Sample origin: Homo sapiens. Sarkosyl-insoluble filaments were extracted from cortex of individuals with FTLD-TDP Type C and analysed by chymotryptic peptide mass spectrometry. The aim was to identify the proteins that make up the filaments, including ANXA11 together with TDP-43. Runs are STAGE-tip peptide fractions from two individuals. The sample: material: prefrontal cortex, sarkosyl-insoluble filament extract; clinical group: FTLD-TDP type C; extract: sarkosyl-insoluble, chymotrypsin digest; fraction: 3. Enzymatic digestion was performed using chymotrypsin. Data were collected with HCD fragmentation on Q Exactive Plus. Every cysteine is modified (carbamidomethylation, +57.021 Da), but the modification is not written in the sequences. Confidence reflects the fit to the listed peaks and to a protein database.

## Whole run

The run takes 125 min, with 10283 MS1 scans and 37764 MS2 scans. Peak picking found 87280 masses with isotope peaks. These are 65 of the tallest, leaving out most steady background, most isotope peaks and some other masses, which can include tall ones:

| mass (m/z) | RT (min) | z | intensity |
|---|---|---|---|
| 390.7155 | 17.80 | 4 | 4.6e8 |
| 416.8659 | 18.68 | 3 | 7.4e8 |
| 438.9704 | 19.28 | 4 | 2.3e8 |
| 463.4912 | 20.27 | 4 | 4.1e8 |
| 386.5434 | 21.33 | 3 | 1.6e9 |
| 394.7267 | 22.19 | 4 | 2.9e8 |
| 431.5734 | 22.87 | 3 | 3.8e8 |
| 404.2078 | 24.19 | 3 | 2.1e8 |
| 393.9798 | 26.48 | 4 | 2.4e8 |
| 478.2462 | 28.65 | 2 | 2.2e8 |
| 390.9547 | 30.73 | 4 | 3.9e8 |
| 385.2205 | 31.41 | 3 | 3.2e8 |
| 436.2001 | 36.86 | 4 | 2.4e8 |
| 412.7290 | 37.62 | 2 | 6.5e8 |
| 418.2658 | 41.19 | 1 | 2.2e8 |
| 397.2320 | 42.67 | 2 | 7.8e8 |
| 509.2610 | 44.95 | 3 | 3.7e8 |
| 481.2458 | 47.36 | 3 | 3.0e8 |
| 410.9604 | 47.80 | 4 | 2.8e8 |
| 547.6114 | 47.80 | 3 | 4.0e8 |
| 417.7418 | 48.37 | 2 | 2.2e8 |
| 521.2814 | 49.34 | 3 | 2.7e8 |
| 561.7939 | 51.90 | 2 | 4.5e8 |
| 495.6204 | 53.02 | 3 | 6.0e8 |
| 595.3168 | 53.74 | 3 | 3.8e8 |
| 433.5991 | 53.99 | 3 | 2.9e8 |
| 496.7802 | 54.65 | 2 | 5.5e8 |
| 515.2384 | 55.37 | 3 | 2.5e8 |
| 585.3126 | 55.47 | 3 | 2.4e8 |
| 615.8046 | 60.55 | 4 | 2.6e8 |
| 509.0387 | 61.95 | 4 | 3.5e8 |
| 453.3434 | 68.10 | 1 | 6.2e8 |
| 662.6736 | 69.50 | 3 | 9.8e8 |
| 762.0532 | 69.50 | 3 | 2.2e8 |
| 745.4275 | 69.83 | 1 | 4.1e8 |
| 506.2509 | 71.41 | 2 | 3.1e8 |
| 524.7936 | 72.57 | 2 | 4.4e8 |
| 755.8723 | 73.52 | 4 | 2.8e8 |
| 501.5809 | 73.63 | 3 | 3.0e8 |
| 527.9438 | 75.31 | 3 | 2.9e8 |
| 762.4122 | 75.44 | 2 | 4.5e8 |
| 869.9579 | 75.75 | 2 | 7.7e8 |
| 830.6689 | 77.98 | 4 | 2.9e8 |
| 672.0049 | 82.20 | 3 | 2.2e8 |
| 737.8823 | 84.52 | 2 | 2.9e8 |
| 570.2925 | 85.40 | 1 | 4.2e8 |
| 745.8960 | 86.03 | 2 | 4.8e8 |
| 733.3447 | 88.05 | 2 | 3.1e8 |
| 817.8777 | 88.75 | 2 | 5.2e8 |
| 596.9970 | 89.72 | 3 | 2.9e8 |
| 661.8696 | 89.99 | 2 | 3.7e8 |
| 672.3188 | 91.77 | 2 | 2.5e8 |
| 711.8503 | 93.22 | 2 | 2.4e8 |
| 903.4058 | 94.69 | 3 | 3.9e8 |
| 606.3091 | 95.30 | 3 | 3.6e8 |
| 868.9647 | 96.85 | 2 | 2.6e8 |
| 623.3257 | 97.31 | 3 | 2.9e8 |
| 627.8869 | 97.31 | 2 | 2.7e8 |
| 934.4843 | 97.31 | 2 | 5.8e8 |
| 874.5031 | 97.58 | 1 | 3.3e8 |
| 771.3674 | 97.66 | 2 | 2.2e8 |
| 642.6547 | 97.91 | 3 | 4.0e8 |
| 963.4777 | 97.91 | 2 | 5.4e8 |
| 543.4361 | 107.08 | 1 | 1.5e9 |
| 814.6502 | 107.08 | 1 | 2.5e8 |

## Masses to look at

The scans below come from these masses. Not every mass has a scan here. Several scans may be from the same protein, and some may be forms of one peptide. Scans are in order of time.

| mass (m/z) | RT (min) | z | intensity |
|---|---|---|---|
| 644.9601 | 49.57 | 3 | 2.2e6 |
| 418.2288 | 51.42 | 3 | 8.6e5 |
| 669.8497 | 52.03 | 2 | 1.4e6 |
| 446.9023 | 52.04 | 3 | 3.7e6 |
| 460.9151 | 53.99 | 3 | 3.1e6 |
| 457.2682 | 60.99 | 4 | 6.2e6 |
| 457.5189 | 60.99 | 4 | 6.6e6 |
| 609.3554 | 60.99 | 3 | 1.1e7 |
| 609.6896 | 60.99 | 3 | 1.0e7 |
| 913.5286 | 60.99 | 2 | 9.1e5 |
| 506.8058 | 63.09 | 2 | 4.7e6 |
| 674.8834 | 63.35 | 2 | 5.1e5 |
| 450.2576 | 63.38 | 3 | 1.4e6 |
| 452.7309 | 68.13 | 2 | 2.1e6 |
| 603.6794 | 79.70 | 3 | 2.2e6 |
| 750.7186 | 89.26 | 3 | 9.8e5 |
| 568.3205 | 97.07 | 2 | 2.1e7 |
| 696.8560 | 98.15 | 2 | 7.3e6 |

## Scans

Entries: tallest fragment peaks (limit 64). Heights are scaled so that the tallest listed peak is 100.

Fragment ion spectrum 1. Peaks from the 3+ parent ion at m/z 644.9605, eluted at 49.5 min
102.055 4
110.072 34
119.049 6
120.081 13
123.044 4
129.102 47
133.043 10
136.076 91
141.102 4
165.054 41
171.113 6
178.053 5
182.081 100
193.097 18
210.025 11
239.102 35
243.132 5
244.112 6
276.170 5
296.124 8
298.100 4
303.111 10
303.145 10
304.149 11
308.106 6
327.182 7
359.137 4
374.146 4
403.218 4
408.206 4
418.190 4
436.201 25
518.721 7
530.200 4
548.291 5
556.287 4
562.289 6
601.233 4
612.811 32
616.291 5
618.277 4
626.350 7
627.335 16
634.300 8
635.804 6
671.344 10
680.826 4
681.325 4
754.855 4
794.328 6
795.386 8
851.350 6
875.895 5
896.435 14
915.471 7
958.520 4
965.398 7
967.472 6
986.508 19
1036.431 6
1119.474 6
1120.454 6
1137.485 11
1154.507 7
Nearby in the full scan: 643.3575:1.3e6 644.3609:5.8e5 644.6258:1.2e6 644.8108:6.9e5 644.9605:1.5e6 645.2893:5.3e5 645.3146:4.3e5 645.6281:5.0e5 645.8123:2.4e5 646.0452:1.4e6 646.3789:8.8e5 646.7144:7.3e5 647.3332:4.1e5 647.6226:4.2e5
Matched peaks:
| m/z | ion |
|---|---|
| 182.081 | y1 |
| 239.102 | y2 |
| 296.124 | y3 |
| 795.386 | y7 |
| 896.435 | y8 |
| 967.472 | y9 |
| 276.170 | b2 |
| 436.201 | b3 |
| 634.300 | b5 |
| 794.328 | b6 |
| 851.350 | b7 |
| 965.398 | b8 |
| 1036.431 | b9 |
| 518.721 | b9^2 |
| 1137.485 | b10 |
| 875.895 | b16^2 |
| 418.190 | b3-H2O |
| 616.291 | b5-H2O |
| 1119.474 | b10-H2O |
| 1120.454 | b10-NH3 |
| 680.826 | b12-H2O^2 |
| 681.325 | b12-NH3^2 |
| 408.206 | a3 |
| 243.132 | int(IE) |
| 308.106 | int(FC) |
| 359.137 | int(CPT) |
| 530.200 | int(PTCGN) |
| 102.055 | Imm-E |
| 120.081 | Imm-F |
| 133.043 | Imm-C(cam) |
| 136.076 | Imm-Y |
Peptide call: KFCPTCGNATKIEEGGY selected as M+1, 0.99
From: NAD-capped RNA hydrolase NUDT12 (NUDT12, Q9BQG2)

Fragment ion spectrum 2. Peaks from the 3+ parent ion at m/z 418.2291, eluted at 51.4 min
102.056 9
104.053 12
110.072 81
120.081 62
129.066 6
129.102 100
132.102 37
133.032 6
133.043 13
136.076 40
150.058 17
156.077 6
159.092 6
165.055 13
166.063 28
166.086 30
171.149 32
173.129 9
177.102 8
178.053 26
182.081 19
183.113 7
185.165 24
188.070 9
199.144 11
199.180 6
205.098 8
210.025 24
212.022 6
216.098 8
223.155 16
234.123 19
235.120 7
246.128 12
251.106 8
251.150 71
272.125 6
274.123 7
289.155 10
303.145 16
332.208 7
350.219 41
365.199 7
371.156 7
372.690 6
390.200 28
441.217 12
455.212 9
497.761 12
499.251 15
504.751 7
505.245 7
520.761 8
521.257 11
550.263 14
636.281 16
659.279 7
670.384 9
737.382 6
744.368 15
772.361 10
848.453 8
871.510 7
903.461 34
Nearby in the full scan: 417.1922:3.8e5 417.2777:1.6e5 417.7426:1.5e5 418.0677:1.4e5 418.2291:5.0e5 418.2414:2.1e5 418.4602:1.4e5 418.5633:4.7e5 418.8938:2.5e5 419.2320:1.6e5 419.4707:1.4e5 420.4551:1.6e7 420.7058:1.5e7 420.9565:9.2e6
Matched peaks:
| m/z | ion |
|---|---|
| 132.102 | y1 |
| 903.461 | y8 |
| 520.761 | y9^2 |
| 350.219 | b3 |
| 504.751 | b9^2 |
| 332.208 | b3-H2O |
| 185.165 | a2 |
| 371.156 | int(PDGT) |
| 499.251 | int(PDGTK) |
| 659.279 | int(PDGTKC) |
| 110.072 | Imm-H |
| 133.043 | Imm-C(cam) |
Peptide call: VIHPDGTKCLL, 0.95
From: NAD-capped RNA hydrolase NUDT12 (NUDT12, Q9BQG2)

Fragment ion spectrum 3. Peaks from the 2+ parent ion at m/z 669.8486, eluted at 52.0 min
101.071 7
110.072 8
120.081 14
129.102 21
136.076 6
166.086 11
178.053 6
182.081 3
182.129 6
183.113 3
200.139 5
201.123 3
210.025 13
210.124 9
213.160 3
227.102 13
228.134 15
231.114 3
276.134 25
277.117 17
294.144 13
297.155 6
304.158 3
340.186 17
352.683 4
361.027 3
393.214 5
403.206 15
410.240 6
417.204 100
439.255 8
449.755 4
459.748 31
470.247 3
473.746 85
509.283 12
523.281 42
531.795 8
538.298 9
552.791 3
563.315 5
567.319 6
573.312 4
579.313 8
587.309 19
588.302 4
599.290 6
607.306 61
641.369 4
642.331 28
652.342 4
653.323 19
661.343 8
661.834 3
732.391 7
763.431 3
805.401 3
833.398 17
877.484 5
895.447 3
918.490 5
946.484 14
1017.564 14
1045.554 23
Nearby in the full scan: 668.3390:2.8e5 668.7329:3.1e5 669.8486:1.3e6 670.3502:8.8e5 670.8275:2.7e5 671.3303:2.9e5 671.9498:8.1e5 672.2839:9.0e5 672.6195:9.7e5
Matched peaks:
| m/z | ion |
|---|---|
| 166.086 | y1 |
| 294.144 | y2 |
| 393.214 | y3 |
| 732.391 | y6 |
| 470.247 | b5 |
| 607.306 | b6 |
| 304.158 | b6^2 |
| 352.683 | b7^2 |
| 833.398 | b8 |
| 417.204 | b8^2 |
| 946.484 | b9 |
| 473.746 | b9^2 |
| 1045.554 | b10 |
| 523.281 | b10^2 |
| 587.309 | b11^2 |
| 276.134 | y2-H2O |
| 277.117 | y2-NH3 |
| 579.313 | a6 |
| 805.401 | a8 |
| 918.490 | a9 |
| 1017.564 | a10 |
| 200.139 | int(VQ-CO) |
| 213.160 | int(IV) |
| 227.102 | int(PE) |
| 228.134 | int(VQ) |
| 340.186 | int(PEI) |
| 439.255 | int(PEIV) |
| 101.071 | Imm-Q |
| 110.072 | Imm-H |
| 120.081 | Imm-F |
Peptide call: AARNGHPEIVQF, 0.99
From: NAD-capped RNA hydrolase NUDT12 (NUDT12, Q9BQG2)

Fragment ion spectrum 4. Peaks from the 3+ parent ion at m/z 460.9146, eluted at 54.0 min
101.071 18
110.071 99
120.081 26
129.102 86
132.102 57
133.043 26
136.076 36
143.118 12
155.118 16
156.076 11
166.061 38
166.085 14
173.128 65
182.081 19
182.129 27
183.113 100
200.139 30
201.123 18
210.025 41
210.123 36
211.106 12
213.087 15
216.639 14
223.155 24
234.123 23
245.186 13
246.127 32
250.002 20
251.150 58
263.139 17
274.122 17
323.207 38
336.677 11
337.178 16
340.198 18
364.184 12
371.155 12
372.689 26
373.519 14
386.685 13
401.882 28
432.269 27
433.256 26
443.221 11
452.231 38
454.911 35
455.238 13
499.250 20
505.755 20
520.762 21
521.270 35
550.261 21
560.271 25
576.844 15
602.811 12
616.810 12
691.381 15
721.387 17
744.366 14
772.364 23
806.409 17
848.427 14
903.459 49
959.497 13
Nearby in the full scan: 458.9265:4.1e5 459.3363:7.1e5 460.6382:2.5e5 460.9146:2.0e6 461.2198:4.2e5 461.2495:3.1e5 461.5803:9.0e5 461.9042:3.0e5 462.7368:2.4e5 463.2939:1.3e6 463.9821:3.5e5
Compared with scan 2, the neutral mass is about 128.06 Da heavier. The peaks in common include that scan's y1, y8 and y9^2.
Matched peaks:
| m/z | ion |
|---|---|
| 132.102 | y1 |
| 245.186 | y2 |
| 691.381 | y6 |
| 806.409 | y7 |
| 903.459 | y8 |
| 452.231 | y8^2 |
| 520.762 | y9^2 |
| 848.427 | b8 |
| 210.123 | b2-H2O |
| 211.106 | b2-NH3 |
| 323.207 | b3-H2O |
| 336.677 | b6-H2O^2 |
| 959.497 | b9-NH3 |
| 560.271 | b10-NH3^2 |
| 616.810 | b11-NH3^2 |
| 101.071 | a1 |
| 200.139 | a2 |
| 454.911 | parent-H2O^3 |
| 455.238 | parent-NH3^3 |
| 371.155 | int(PDGT) |
| 499.250 | int(PDGTK) |
| 110.071 | Imm-H |
| 133.043 | Imm-C(cam) |
Peptide call: QVIHPDGTKCLL, 0.99
From: NAD-capped RNA hydrolase NUDT12 (NUDT12, Q9BQG2)

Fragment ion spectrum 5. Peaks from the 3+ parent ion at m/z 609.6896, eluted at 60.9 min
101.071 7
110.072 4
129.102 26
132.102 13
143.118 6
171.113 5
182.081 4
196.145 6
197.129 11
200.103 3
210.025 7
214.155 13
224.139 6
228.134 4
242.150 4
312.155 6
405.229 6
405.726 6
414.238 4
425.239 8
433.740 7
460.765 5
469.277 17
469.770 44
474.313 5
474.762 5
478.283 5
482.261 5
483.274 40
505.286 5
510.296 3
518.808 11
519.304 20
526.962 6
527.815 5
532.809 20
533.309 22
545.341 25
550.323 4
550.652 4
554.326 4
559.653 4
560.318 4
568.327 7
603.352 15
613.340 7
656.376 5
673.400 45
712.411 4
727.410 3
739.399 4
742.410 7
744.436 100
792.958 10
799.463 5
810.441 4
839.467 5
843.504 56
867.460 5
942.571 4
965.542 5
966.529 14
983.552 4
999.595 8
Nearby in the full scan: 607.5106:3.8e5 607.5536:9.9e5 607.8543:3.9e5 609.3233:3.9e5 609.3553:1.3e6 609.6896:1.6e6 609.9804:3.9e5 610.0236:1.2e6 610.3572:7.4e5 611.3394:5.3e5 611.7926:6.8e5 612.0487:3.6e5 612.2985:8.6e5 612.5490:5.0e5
Matched peaks:
| m/z | ion |
|---|---|
| 132.102 | y1 |
| 545.341 | y5 |
| 673.400 | y6 |
| 744.436 | y7 |
| 843.504 | y8 |
| 942.571 | y9 |
| 999.595 | y10 |
| 792.958 | y15^2 |
| 242.150 | b2 |
| 414.238 | b7^2 |
| 983.552 | b9 |
| 656.376 | y6-NH3 |
| 727.410 | y7-NH3 |
| 224.139 | b2-H2O |
| 482.261 | b4-NH3 |
| 739.399 | b6-NH3 |
| 810.441 | b7-NH3 |
| 405.229 | b7-H2O^2 |
| 405.726 | b7-NH3^2 |
| 867.460 | b8-NH3 |
| 433.740 | b8-H2O^2 |
| 965.542 | b9-H2O |
| 966.529 | b9-NH3 |
| 483.274 | b9-H2O^2 |
| 532.809 | b10-H2O^2 |
| 568.327 | b11-H2O^2 |
| 839.467 | b16-NH3^2 |
| 101.071 | a1 |
| 214.155 | a2 |
| 603.352 | parent-H2O^3 |
| 143.118 | int(VA-CO) |
| 171.113 | int(VA) |
| 200.103 | int(AQ) |
| 228.134 | int(AGV) |
| 533.309 | b10-H2O^2+i |
Peptide call: QLKEKEAGVVAQARSVL selected as M+1, 0.99
From: NAD-capped RNA hydrolase NUDT12 (NUDT12, Q9BQG2)

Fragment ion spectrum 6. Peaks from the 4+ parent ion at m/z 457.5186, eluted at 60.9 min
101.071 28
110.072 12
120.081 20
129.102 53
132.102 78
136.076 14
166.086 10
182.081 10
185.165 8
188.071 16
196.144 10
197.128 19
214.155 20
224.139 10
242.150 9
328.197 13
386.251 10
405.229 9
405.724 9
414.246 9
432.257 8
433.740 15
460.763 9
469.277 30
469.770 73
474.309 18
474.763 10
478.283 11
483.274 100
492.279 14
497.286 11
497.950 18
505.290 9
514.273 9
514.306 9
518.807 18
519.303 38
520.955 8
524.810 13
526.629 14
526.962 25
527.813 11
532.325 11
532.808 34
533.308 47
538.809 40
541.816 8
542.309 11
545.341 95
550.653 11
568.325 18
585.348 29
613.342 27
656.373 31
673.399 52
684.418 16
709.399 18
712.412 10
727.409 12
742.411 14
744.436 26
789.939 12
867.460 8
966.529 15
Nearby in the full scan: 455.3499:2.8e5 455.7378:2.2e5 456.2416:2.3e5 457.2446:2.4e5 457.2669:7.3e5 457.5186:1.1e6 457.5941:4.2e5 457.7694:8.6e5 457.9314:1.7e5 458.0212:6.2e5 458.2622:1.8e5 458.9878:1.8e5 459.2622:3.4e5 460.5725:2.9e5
Matched peaks:
| m/z | ion |
|---|---|
| 132.102 | y1 |
| 545.341 | y5 |
| 673.399 | y6 |
| 744.436 | y7 |
| 242.150 | b2 |
| 492.279 | b9^2 |
| 541.816 | b10^2 |
| 656.373 | y6-NH3 |
| 328.197 | y6-H2O^2 |
| 727.409 | y7-NH3 |
| 224.139 | b2-H2O |
| 405.229 | b7-H2O^2 |
| 405.724 | b7-NH3^2 |
| 867.460 | b8-NH3 |
| 433.740 | b8-H2O^2 |
| 966.529 | b9-NH3 |
| 483.274 | b9-H2O^2 |
| 532.808 | b10-H2O^2 |
| 568.325 | b11-H2O^2 |
| 789.939 | b15-NH3^2 |
| 101.071 | a1 |
| 214.155 | a2 |
| 414.246 | int(ARSV) |
| 533.308 | b10-H2O^2+i |
Peptide call: QLKEKEAGVVAQARSVL selected as M+1, 0.90
From: NAD-capped RNA hydrolase NUDT12 (NUDT12, Q9BQG2)

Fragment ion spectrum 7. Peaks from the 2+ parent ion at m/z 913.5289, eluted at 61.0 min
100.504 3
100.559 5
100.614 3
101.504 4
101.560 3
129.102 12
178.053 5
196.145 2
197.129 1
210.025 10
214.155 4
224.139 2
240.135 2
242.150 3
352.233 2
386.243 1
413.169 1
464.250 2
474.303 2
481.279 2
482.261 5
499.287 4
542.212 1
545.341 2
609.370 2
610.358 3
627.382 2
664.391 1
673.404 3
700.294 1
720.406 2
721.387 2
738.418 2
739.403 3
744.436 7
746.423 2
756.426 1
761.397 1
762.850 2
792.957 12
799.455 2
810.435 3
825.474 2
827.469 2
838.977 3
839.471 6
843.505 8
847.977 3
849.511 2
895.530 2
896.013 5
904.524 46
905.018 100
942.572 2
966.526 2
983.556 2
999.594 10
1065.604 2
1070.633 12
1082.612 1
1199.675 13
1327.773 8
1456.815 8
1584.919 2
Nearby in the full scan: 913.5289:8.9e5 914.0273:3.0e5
Matched peaks:
| m/z | ion |
|---|---|
| 474.303 | y4 |
| 545.341 | y5 |
| 673.404 | y6 |
| 744.436 | y7 |
| 843.505 | y8 |
| 942.572 | y9 |
| 999.594 | y10 |
| 1070.633 | y11 |
| 1199.675 | y12 |
| 1327.773 | y13 |
| 664.391 | y13^2 |
| 1456.815 | y14 |
| 1584.919 | y15 |
| 792.957 | y15^2 |
| 242.150 | b2 |
| 499.287 | b4 |
| 627.382 | b5 |
| 756.426 | b6 |
| 827.469 | b7 |
| 983.556 | b9 |
| 1082.612 | b10 |
| 847.977 | b16^2 |
| 224.139 | b2-H2O |
| 352.233 | b3-H2O |
| 481.279 | b4-H2O |
| 482.261 | b4-NH3 |
| 609.370 | b5-H2O |
| 610.358 | b5-NH3 |
| 738.418 | b6-H2O |
| 739.403 | b6-NH3 |
| 810.435 | b7-NH3 |
| 966.526 | b9-NH3 |
| 1065.604 | b10-NH3 |
| 746.423 | b14-NH3^2 |
| 838.977 | b16-H2O^2 |
| 839.471 | b16-NH3^2 |
| 214.155 | a2 |
| 904.524 | parent-H2O^2 |
| 905.018 | parent-NH3^2 |
| 386.243 | int(KEK) |
Peptide call: QLKEKEAGVVAQARSVL, 0.99
From: NAD-capped RNA hydrolase NUDT12 (NUDT12, Q9BQG2)

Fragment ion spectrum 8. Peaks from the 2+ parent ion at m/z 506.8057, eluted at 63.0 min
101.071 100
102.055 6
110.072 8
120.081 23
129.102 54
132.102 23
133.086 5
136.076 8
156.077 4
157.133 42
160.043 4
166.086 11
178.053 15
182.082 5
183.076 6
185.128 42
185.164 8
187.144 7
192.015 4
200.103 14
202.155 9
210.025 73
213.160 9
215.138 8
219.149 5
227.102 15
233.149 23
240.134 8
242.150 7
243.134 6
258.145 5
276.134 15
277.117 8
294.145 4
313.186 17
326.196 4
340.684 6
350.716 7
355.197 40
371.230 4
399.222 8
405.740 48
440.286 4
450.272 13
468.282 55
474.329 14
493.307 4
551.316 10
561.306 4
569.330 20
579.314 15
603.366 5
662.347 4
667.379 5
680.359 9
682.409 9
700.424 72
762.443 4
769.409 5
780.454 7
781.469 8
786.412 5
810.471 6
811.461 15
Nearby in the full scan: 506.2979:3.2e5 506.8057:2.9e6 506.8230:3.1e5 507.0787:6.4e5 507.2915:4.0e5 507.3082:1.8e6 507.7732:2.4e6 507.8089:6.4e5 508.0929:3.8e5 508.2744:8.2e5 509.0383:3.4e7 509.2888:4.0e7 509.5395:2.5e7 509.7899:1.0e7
Matched peaks:
| m/z | ion |
|---|---|
| 132.102 | y1 |
| 233.149 | y2 |
| 474.329 | y4 |
| 603.366 | y5 |
| 700.424 | y6 |
| 350.716 | y6^2 |
| 185.128 | b2 |
| 313.186 | b3 |
| 667.379 | b6 |
| 780.454 | b7 |
| 215.138 | y2-H2O |
| 682.409 | y6-H2O |
| 810.471 | y7-H2O |
| 811.461 | y7-NH3 |
| 405.740 | y7-H2O^2 |
| 762.443 | b7-H2O |
| 157.133 | a2 |
| 355.197 | int(PEK) |
| 371.230 | int(EKI) |
| 468.282 | int(PEKI) |
| 569.330 | int(PEKIT) |
| 101.071 | Imm-Q |
| 102.055 | Imm-E |
Peptide call: LAQPEKITL, 0.99
From: NAD-capped RNA hydrolase NUDT12 (NUDT12, Q9BQG2)

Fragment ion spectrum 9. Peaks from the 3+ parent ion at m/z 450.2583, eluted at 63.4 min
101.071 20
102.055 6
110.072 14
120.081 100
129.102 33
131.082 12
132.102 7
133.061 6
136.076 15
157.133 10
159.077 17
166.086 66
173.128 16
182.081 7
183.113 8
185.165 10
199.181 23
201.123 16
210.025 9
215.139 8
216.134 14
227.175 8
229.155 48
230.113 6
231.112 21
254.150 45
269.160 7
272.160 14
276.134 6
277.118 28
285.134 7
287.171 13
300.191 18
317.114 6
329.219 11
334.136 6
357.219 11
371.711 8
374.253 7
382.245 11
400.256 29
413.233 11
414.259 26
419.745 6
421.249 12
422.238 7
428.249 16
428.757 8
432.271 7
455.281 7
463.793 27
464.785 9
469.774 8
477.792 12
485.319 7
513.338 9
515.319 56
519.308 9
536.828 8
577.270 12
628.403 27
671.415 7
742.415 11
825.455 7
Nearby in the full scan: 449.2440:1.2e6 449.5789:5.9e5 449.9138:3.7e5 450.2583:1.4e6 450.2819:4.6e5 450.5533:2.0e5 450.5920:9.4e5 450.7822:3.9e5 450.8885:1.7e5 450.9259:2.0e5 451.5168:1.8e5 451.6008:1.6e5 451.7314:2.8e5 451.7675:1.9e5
Matched peaks:
| m/z | ion |
|---|---|
| 166.086 | y1 |
| 357.219 | b3 |
| 485.319 | b4 |
| 742.415 | b6 |
| 371.711 | b6^2 |
| 428.249 | b7^2 |
| 477.792 | b8^2 |
| 276.134 | y2-H2O |
| 277.118 | y2-NH3 |
| 419.745 | b7-NH3^2 |
| 519.308 | b9-H2O^2 |
| 329.219 | int(SLK) |
| 101.071 | Imm-Q |
| 102.055 | Imm-E |
| 120.081 | Imm-F |
Peptide call: RSLKQEIVTQF, 0.99
From: NAD-capped RNA hydrolase NUDT12 (NUDT12, Q9BQG2)

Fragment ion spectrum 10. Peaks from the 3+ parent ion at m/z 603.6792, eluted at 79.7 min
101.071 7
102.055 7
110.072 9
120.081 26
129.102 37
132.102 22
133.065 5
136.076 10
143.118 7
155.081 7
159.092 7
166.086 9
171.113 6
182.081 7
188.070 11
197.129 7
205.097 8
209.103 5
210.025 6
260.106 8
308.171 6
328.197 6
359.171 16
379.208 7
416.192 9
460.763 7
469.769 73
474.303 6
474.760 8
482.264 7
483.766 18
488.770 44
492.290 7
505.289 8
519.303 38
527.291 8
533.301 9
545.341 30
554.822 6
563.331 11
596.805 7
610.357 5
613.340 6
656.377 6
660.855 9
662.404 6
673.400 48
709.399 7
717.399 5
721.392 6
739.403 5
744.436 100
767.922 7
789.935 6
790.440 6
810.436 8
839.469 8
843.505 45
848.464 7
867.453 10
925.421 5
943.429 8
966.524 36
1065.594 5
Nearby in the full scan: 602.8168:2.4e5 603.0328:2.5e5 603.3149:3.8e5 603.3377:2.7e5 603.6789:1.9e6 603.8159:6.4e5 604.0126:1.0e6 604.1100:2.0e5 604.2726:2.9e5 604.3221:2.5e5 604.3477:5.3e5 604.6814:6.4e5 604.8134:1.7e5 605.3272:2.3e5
Compared with scan 7, this peptide measures about 17.03 Da lighter. Shared peaks include that scan's y4, y5, y6, y7 and y8. Shifted by that mass: scan 7's b4 to 482.264, b5 to 610.357, b6 to 739.403, b7 to 810.436, b9 to 966.524.
Matched peaks:
| m/z | ion |
|---|---|
| 132.102 | y1 |
| 474.303 | y4 |
| 545.341 | y5 |
| 673.400 | y6 |
| 744.436 | y7 |
| 843.505 | y8 |
| 482.264 | b4 |
| 610.357 | b5 |
| 739.403 | b6 |
| 810.436 | b7 |
| 867.453 | b8 |
| 966.524 | b9 |
| 483.766 | b9^2 |
| 1065.594 | b10 |
| 533.301 | b10^2 |
| 789.935 | b15^2 |
| 839.469 | b16^2 |
| 656.377 | y6-NH3 |
| 328.197 | y6-H2O^2 |
| 721.392 | b6-H2O |
| 474.760 | b9-H2O^2 |
| 197.129 | a2 |
| 143.118 | int(VA-CO) |
| 171.113 | int(VA) |
| 101.071 | Imm-Q |
| 102.055 | Imm-E |
| 790.440 | b15^2+i |
Peptide call: [Gln->pyro-Glu]-QLKEKEAGVVAQARSVL, 0.99
From: NAD-capped RNA hydrolase NUDT12 (NUDT12, Q9BQG2)

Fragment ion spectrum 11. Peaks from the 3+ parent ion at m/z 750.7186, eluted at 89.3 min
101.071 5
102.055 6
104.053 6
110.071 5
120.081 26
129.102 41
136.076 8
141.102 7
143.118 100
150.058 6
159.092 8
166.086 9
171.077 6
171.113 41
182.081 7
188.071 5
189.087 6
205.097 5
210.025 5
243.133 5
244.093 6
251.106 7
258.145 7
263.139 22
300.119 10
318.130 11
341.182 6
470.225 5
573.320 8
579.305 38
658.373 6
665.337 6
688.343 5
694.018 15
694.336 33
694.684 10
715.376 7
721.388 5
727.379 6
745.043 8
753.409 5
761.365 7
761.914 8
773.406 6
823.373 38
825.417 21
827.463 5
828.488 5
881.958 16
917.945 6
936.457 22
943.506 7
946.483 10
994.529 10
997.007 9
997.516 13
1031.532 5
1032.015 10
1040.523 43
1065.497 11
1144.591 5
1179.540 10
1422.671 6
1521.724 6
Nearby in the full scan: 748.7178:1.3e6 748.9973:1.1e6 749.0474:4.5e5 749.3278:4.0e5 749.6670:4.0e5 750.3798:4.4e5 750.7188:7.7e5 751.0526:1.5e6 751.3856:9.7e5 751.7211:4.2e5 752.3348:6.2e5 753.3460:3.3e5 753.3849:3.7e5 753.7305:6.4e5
Matched peaks:
| m/z | ion |
|---|---|
| 166.086 | y1 |
| 579.305 | y4 |
| 694.336 | y5 |
| 823.373 | y6 |
| 936.457 | y7 |
| 1065.497 | y8 |
| 1179.540 | y9 |
| 1422.671 | y11 |
| 1521.724 | y12 |
| 761.365 | y12^2 |
| 825.417 | y13^2 |
| 881.958 | y14^2 |
| 946.483 | y15^2 |
| 997.007 | y16^2 |
| 1040.523 | y17^2 |
| 694.018 | y17^3 |
| 171.113 | b2 |
| 258.145 | b3 |
| 828.488 | b8 |
| 943.506 | b9 |
| 1032.015 | y17-NH3^2 |
| 341.182 | b4-H2O |
| 470.225 | b5-H2O |
| 143.118 | a2 |
| 745.043 | parent-NH3^3 |
| 171.077 | int(ST-H2O) |
| 189.087 | int(ST) |
| 243.133 | int(EI) |
| 244.093 | int(NE) |
| 300.119 | int(STE-H2O) |
| 318.130 | int(STE) |
| 102.055 | Imm-E |
| 120.081 | Imm-F |
| 159.092 | Imm-W |
| 997.516 | y16^2+i |
Peptide call: AVSTEIKVDKNEIEDARWF, 0.99
From: NAD-capped RNA hydrolase NUDT12 (NUDT12, Q9BQG2)

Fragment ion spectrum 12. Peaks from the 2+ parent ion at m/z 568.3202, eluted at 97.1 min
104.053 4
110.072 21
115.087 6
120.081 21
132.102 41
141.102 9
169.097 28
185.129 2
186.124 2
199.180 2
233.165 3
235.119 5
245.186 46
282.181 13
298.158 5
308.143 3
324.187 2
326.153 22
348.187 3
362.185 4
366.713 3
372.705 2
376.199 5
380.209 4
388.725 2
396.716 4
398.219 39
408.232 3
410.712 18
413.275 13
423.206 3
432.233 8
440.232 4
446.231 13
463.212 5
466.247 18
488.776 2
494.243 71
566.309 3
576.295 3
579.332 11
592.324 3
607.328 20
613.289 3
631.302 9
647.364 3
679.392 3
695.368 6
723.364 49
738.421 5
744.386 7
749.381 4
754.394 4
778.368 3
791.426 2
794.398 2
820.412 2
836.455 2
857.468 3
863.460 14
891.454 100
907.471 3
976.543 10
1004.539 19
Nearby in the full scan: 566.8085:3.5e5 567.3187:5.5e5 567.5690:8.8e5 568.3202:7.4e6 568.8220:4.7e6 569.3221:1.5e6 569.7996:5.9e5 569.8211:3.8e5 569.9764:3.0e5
Matched peaks:
| m/z | ion |
|---|---|
| 132.102 | y1 |
| 245.186 | y2 |
| 413.275 | y4 |
| 738.421 | y7 |
| 398.219 | b3 |
| 592.324 | b5 |
| 723.364 | b6 |
| 362.185 | b6^2 |
| 820.412 | b7 |
| 410.712 | b7^2 |
| 891.454 | b8 |
| 446.231 | b8^2 |
| 1004.539 | b9 |
| 380.209 | b3-H2O |
| 233.165 | a2 |
| 695.368 | a6 |
| 863.460 | a8 |
| 976.543 | a9 |
| 141.102 | int(PA-CO) |
| 169.097 | int(PA) |
| 185.129 | int(AL) |
| 235.119 | int(HP) |
| 282.181 | int(PAL) |
| 326.153 | int(PPM) |
| 423.206 | int(PPMP) |
| 463.212 | int(HPPM) |
| 494.243 | int(PPMPA) |
| 607.328 | int(PPMPAL) |
| 104.053 | Imm-M |
| 110.072 | Imm-H |
| 120.081 | Imm-F |
Peptide call: FLHPPMPALL, 0.99
From: NAD-capped RNA hydrolase NUDT12 (NUDT12, Q9BQG2)

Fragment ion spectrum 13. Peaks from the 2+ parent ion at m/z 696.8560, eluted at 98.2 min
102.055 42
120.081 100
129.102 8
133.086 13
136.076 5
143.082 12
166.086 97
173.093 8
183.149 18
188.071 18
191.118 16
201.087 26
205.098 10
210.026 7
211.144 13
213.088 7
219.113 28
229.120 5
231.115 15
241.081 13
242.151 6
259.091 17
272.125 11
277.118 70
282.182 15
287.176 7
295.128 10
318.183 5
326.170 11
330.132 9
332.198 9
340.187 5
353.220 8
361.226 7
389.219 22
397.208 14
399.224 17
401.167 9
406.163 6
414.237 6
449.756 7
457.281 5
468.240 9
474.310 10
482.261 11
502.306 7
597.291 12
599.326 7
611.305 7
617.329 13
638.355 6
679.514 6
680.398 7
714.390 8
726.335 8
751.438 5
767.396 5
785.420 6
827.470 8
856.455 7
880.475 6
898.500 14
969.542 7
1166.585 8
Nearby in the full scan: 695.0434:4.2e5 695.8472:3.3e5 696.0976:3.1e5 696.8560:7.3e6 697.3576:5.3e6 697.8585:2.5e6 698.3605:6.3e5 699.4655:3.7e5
Matched peaks:
| m/z | ion |
|---|---|
| 166.086 | y1 |
| 295.128 | y2 |
| 219.113 | b2 |
| 332.198 | b3 |
| 389.219 | b4 |
| 502.306 | b5 |
| 617.329 | b6 |
| 714.390 | b7 |
| 827.470 | b8 |
| 898.500 | b9 |
| 969.542 | b10 |
| 277.118 | y2-H2O |
| 406.163 | y3-H2O |
| 599.326 | b6-H2O |
| 191.118 | a2 |
| 361.226 | a4 |
| 474.310 | a5 |
| 143.082 | int(AA) |
| 173.093 | int(AE-CO) |
| 183.149 | int(PI-CO) |
| 201.087 | int(AE) |
| 211.144 | int(PI) |
| 213.088 | int(DP) |
| 229.120 | int(ID) |
| 241.081 | int(EE-H2O) |
| 242.151 | int(ALG) |
| 259.091 | int(EE) |
| 272.125 | int(AAE) |
| 282.182 | int(PIA) |
| 326.170 | int(IDP) |
| 330.132 | int(AEE) |
| 353.220 | int(PIAA) |
| 397.208 | int(DPIA) |
| 399.224 | int(LGID) |
| 401.167 | int(AAEE) |
| 482.261 | int(PIAAE) |
| 611.305 | int(PIAAEE) |
| 102.055 | Imm-E |
| 120.081 | Imm-F |
Peptide call: FALGIDPIAAEEF, 0.99
From: NAD-capped RNA hydrolase NUDT12 (NUDT12, Q9BQG2)

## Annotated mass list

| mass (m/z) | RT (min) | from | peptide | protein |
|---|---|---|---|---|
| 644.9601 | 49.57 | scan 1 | KFCPTCGNATKIEEGGY selected as M+1 | NUDT12 |
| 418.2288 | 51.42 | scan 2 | VIHPDGTKCLL | NUDT12 |
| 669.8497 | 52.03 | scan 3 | AARNGHPEIVQF | NUDT12 |
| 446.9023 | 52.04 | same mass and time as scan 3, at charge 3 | AARNGHPEIVQF | NUDT12 |
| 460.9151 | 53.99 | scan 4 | QVIHPDGTKCLL | NUDT12 |
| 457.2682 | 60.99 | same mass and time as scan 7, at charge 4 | QLKEKEAGVVAQARSVL | NUDT12 |
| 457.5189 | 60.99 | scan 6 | QLKEKEAGVVAQARSVL selected as M+1 | NUDT12 |
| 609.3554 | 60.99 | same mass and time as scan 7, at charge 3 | QLKEKEAGVVAQARSVL | NUDT12 |
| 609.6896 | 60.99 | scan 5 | QLKEKEAGVVAQARSVL selected as M+1 | NUDT12 |
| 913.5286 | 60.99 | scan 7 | QLKEKEAGVVAQARSVL | NUDT12 |
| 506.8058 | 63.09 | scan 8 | LAQPEKITL | NUDT12 |
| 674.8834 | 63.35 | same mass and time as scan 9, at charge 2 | RSLKQEIVTQF | NUDT12 |
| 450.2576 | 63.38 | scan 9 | RSLKQEIVTQF | NUDT12 |
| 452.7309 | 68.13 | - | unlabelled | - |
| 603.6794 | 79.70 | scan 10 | [Gln->pyro-Glu]-QLKEKEAGVVAQARSVL | NUDT12 |
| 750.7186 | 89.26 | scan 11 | AVSTEIKVDKNEIEDARWF | NUDT12 |
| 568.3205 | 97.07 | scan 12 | FLHPPMPALL | NUDT12 |
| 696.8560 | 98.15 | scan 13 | FALGIDPIAAEEF | NUDT12 |

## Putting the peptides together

- Scans 1, 2, 3, 4, 5, 6, 7, 8, 9, 10, 11, 12 and 13: 10 peptides of NAD-capped RNA hydrolase NUDT12 (NUDT12, Q9BQG2). These scans cover residues 6-16, 53-64, 188-196, 228-240, 249-275, 282-298, 328-339 and 404-422 of its 462 residues.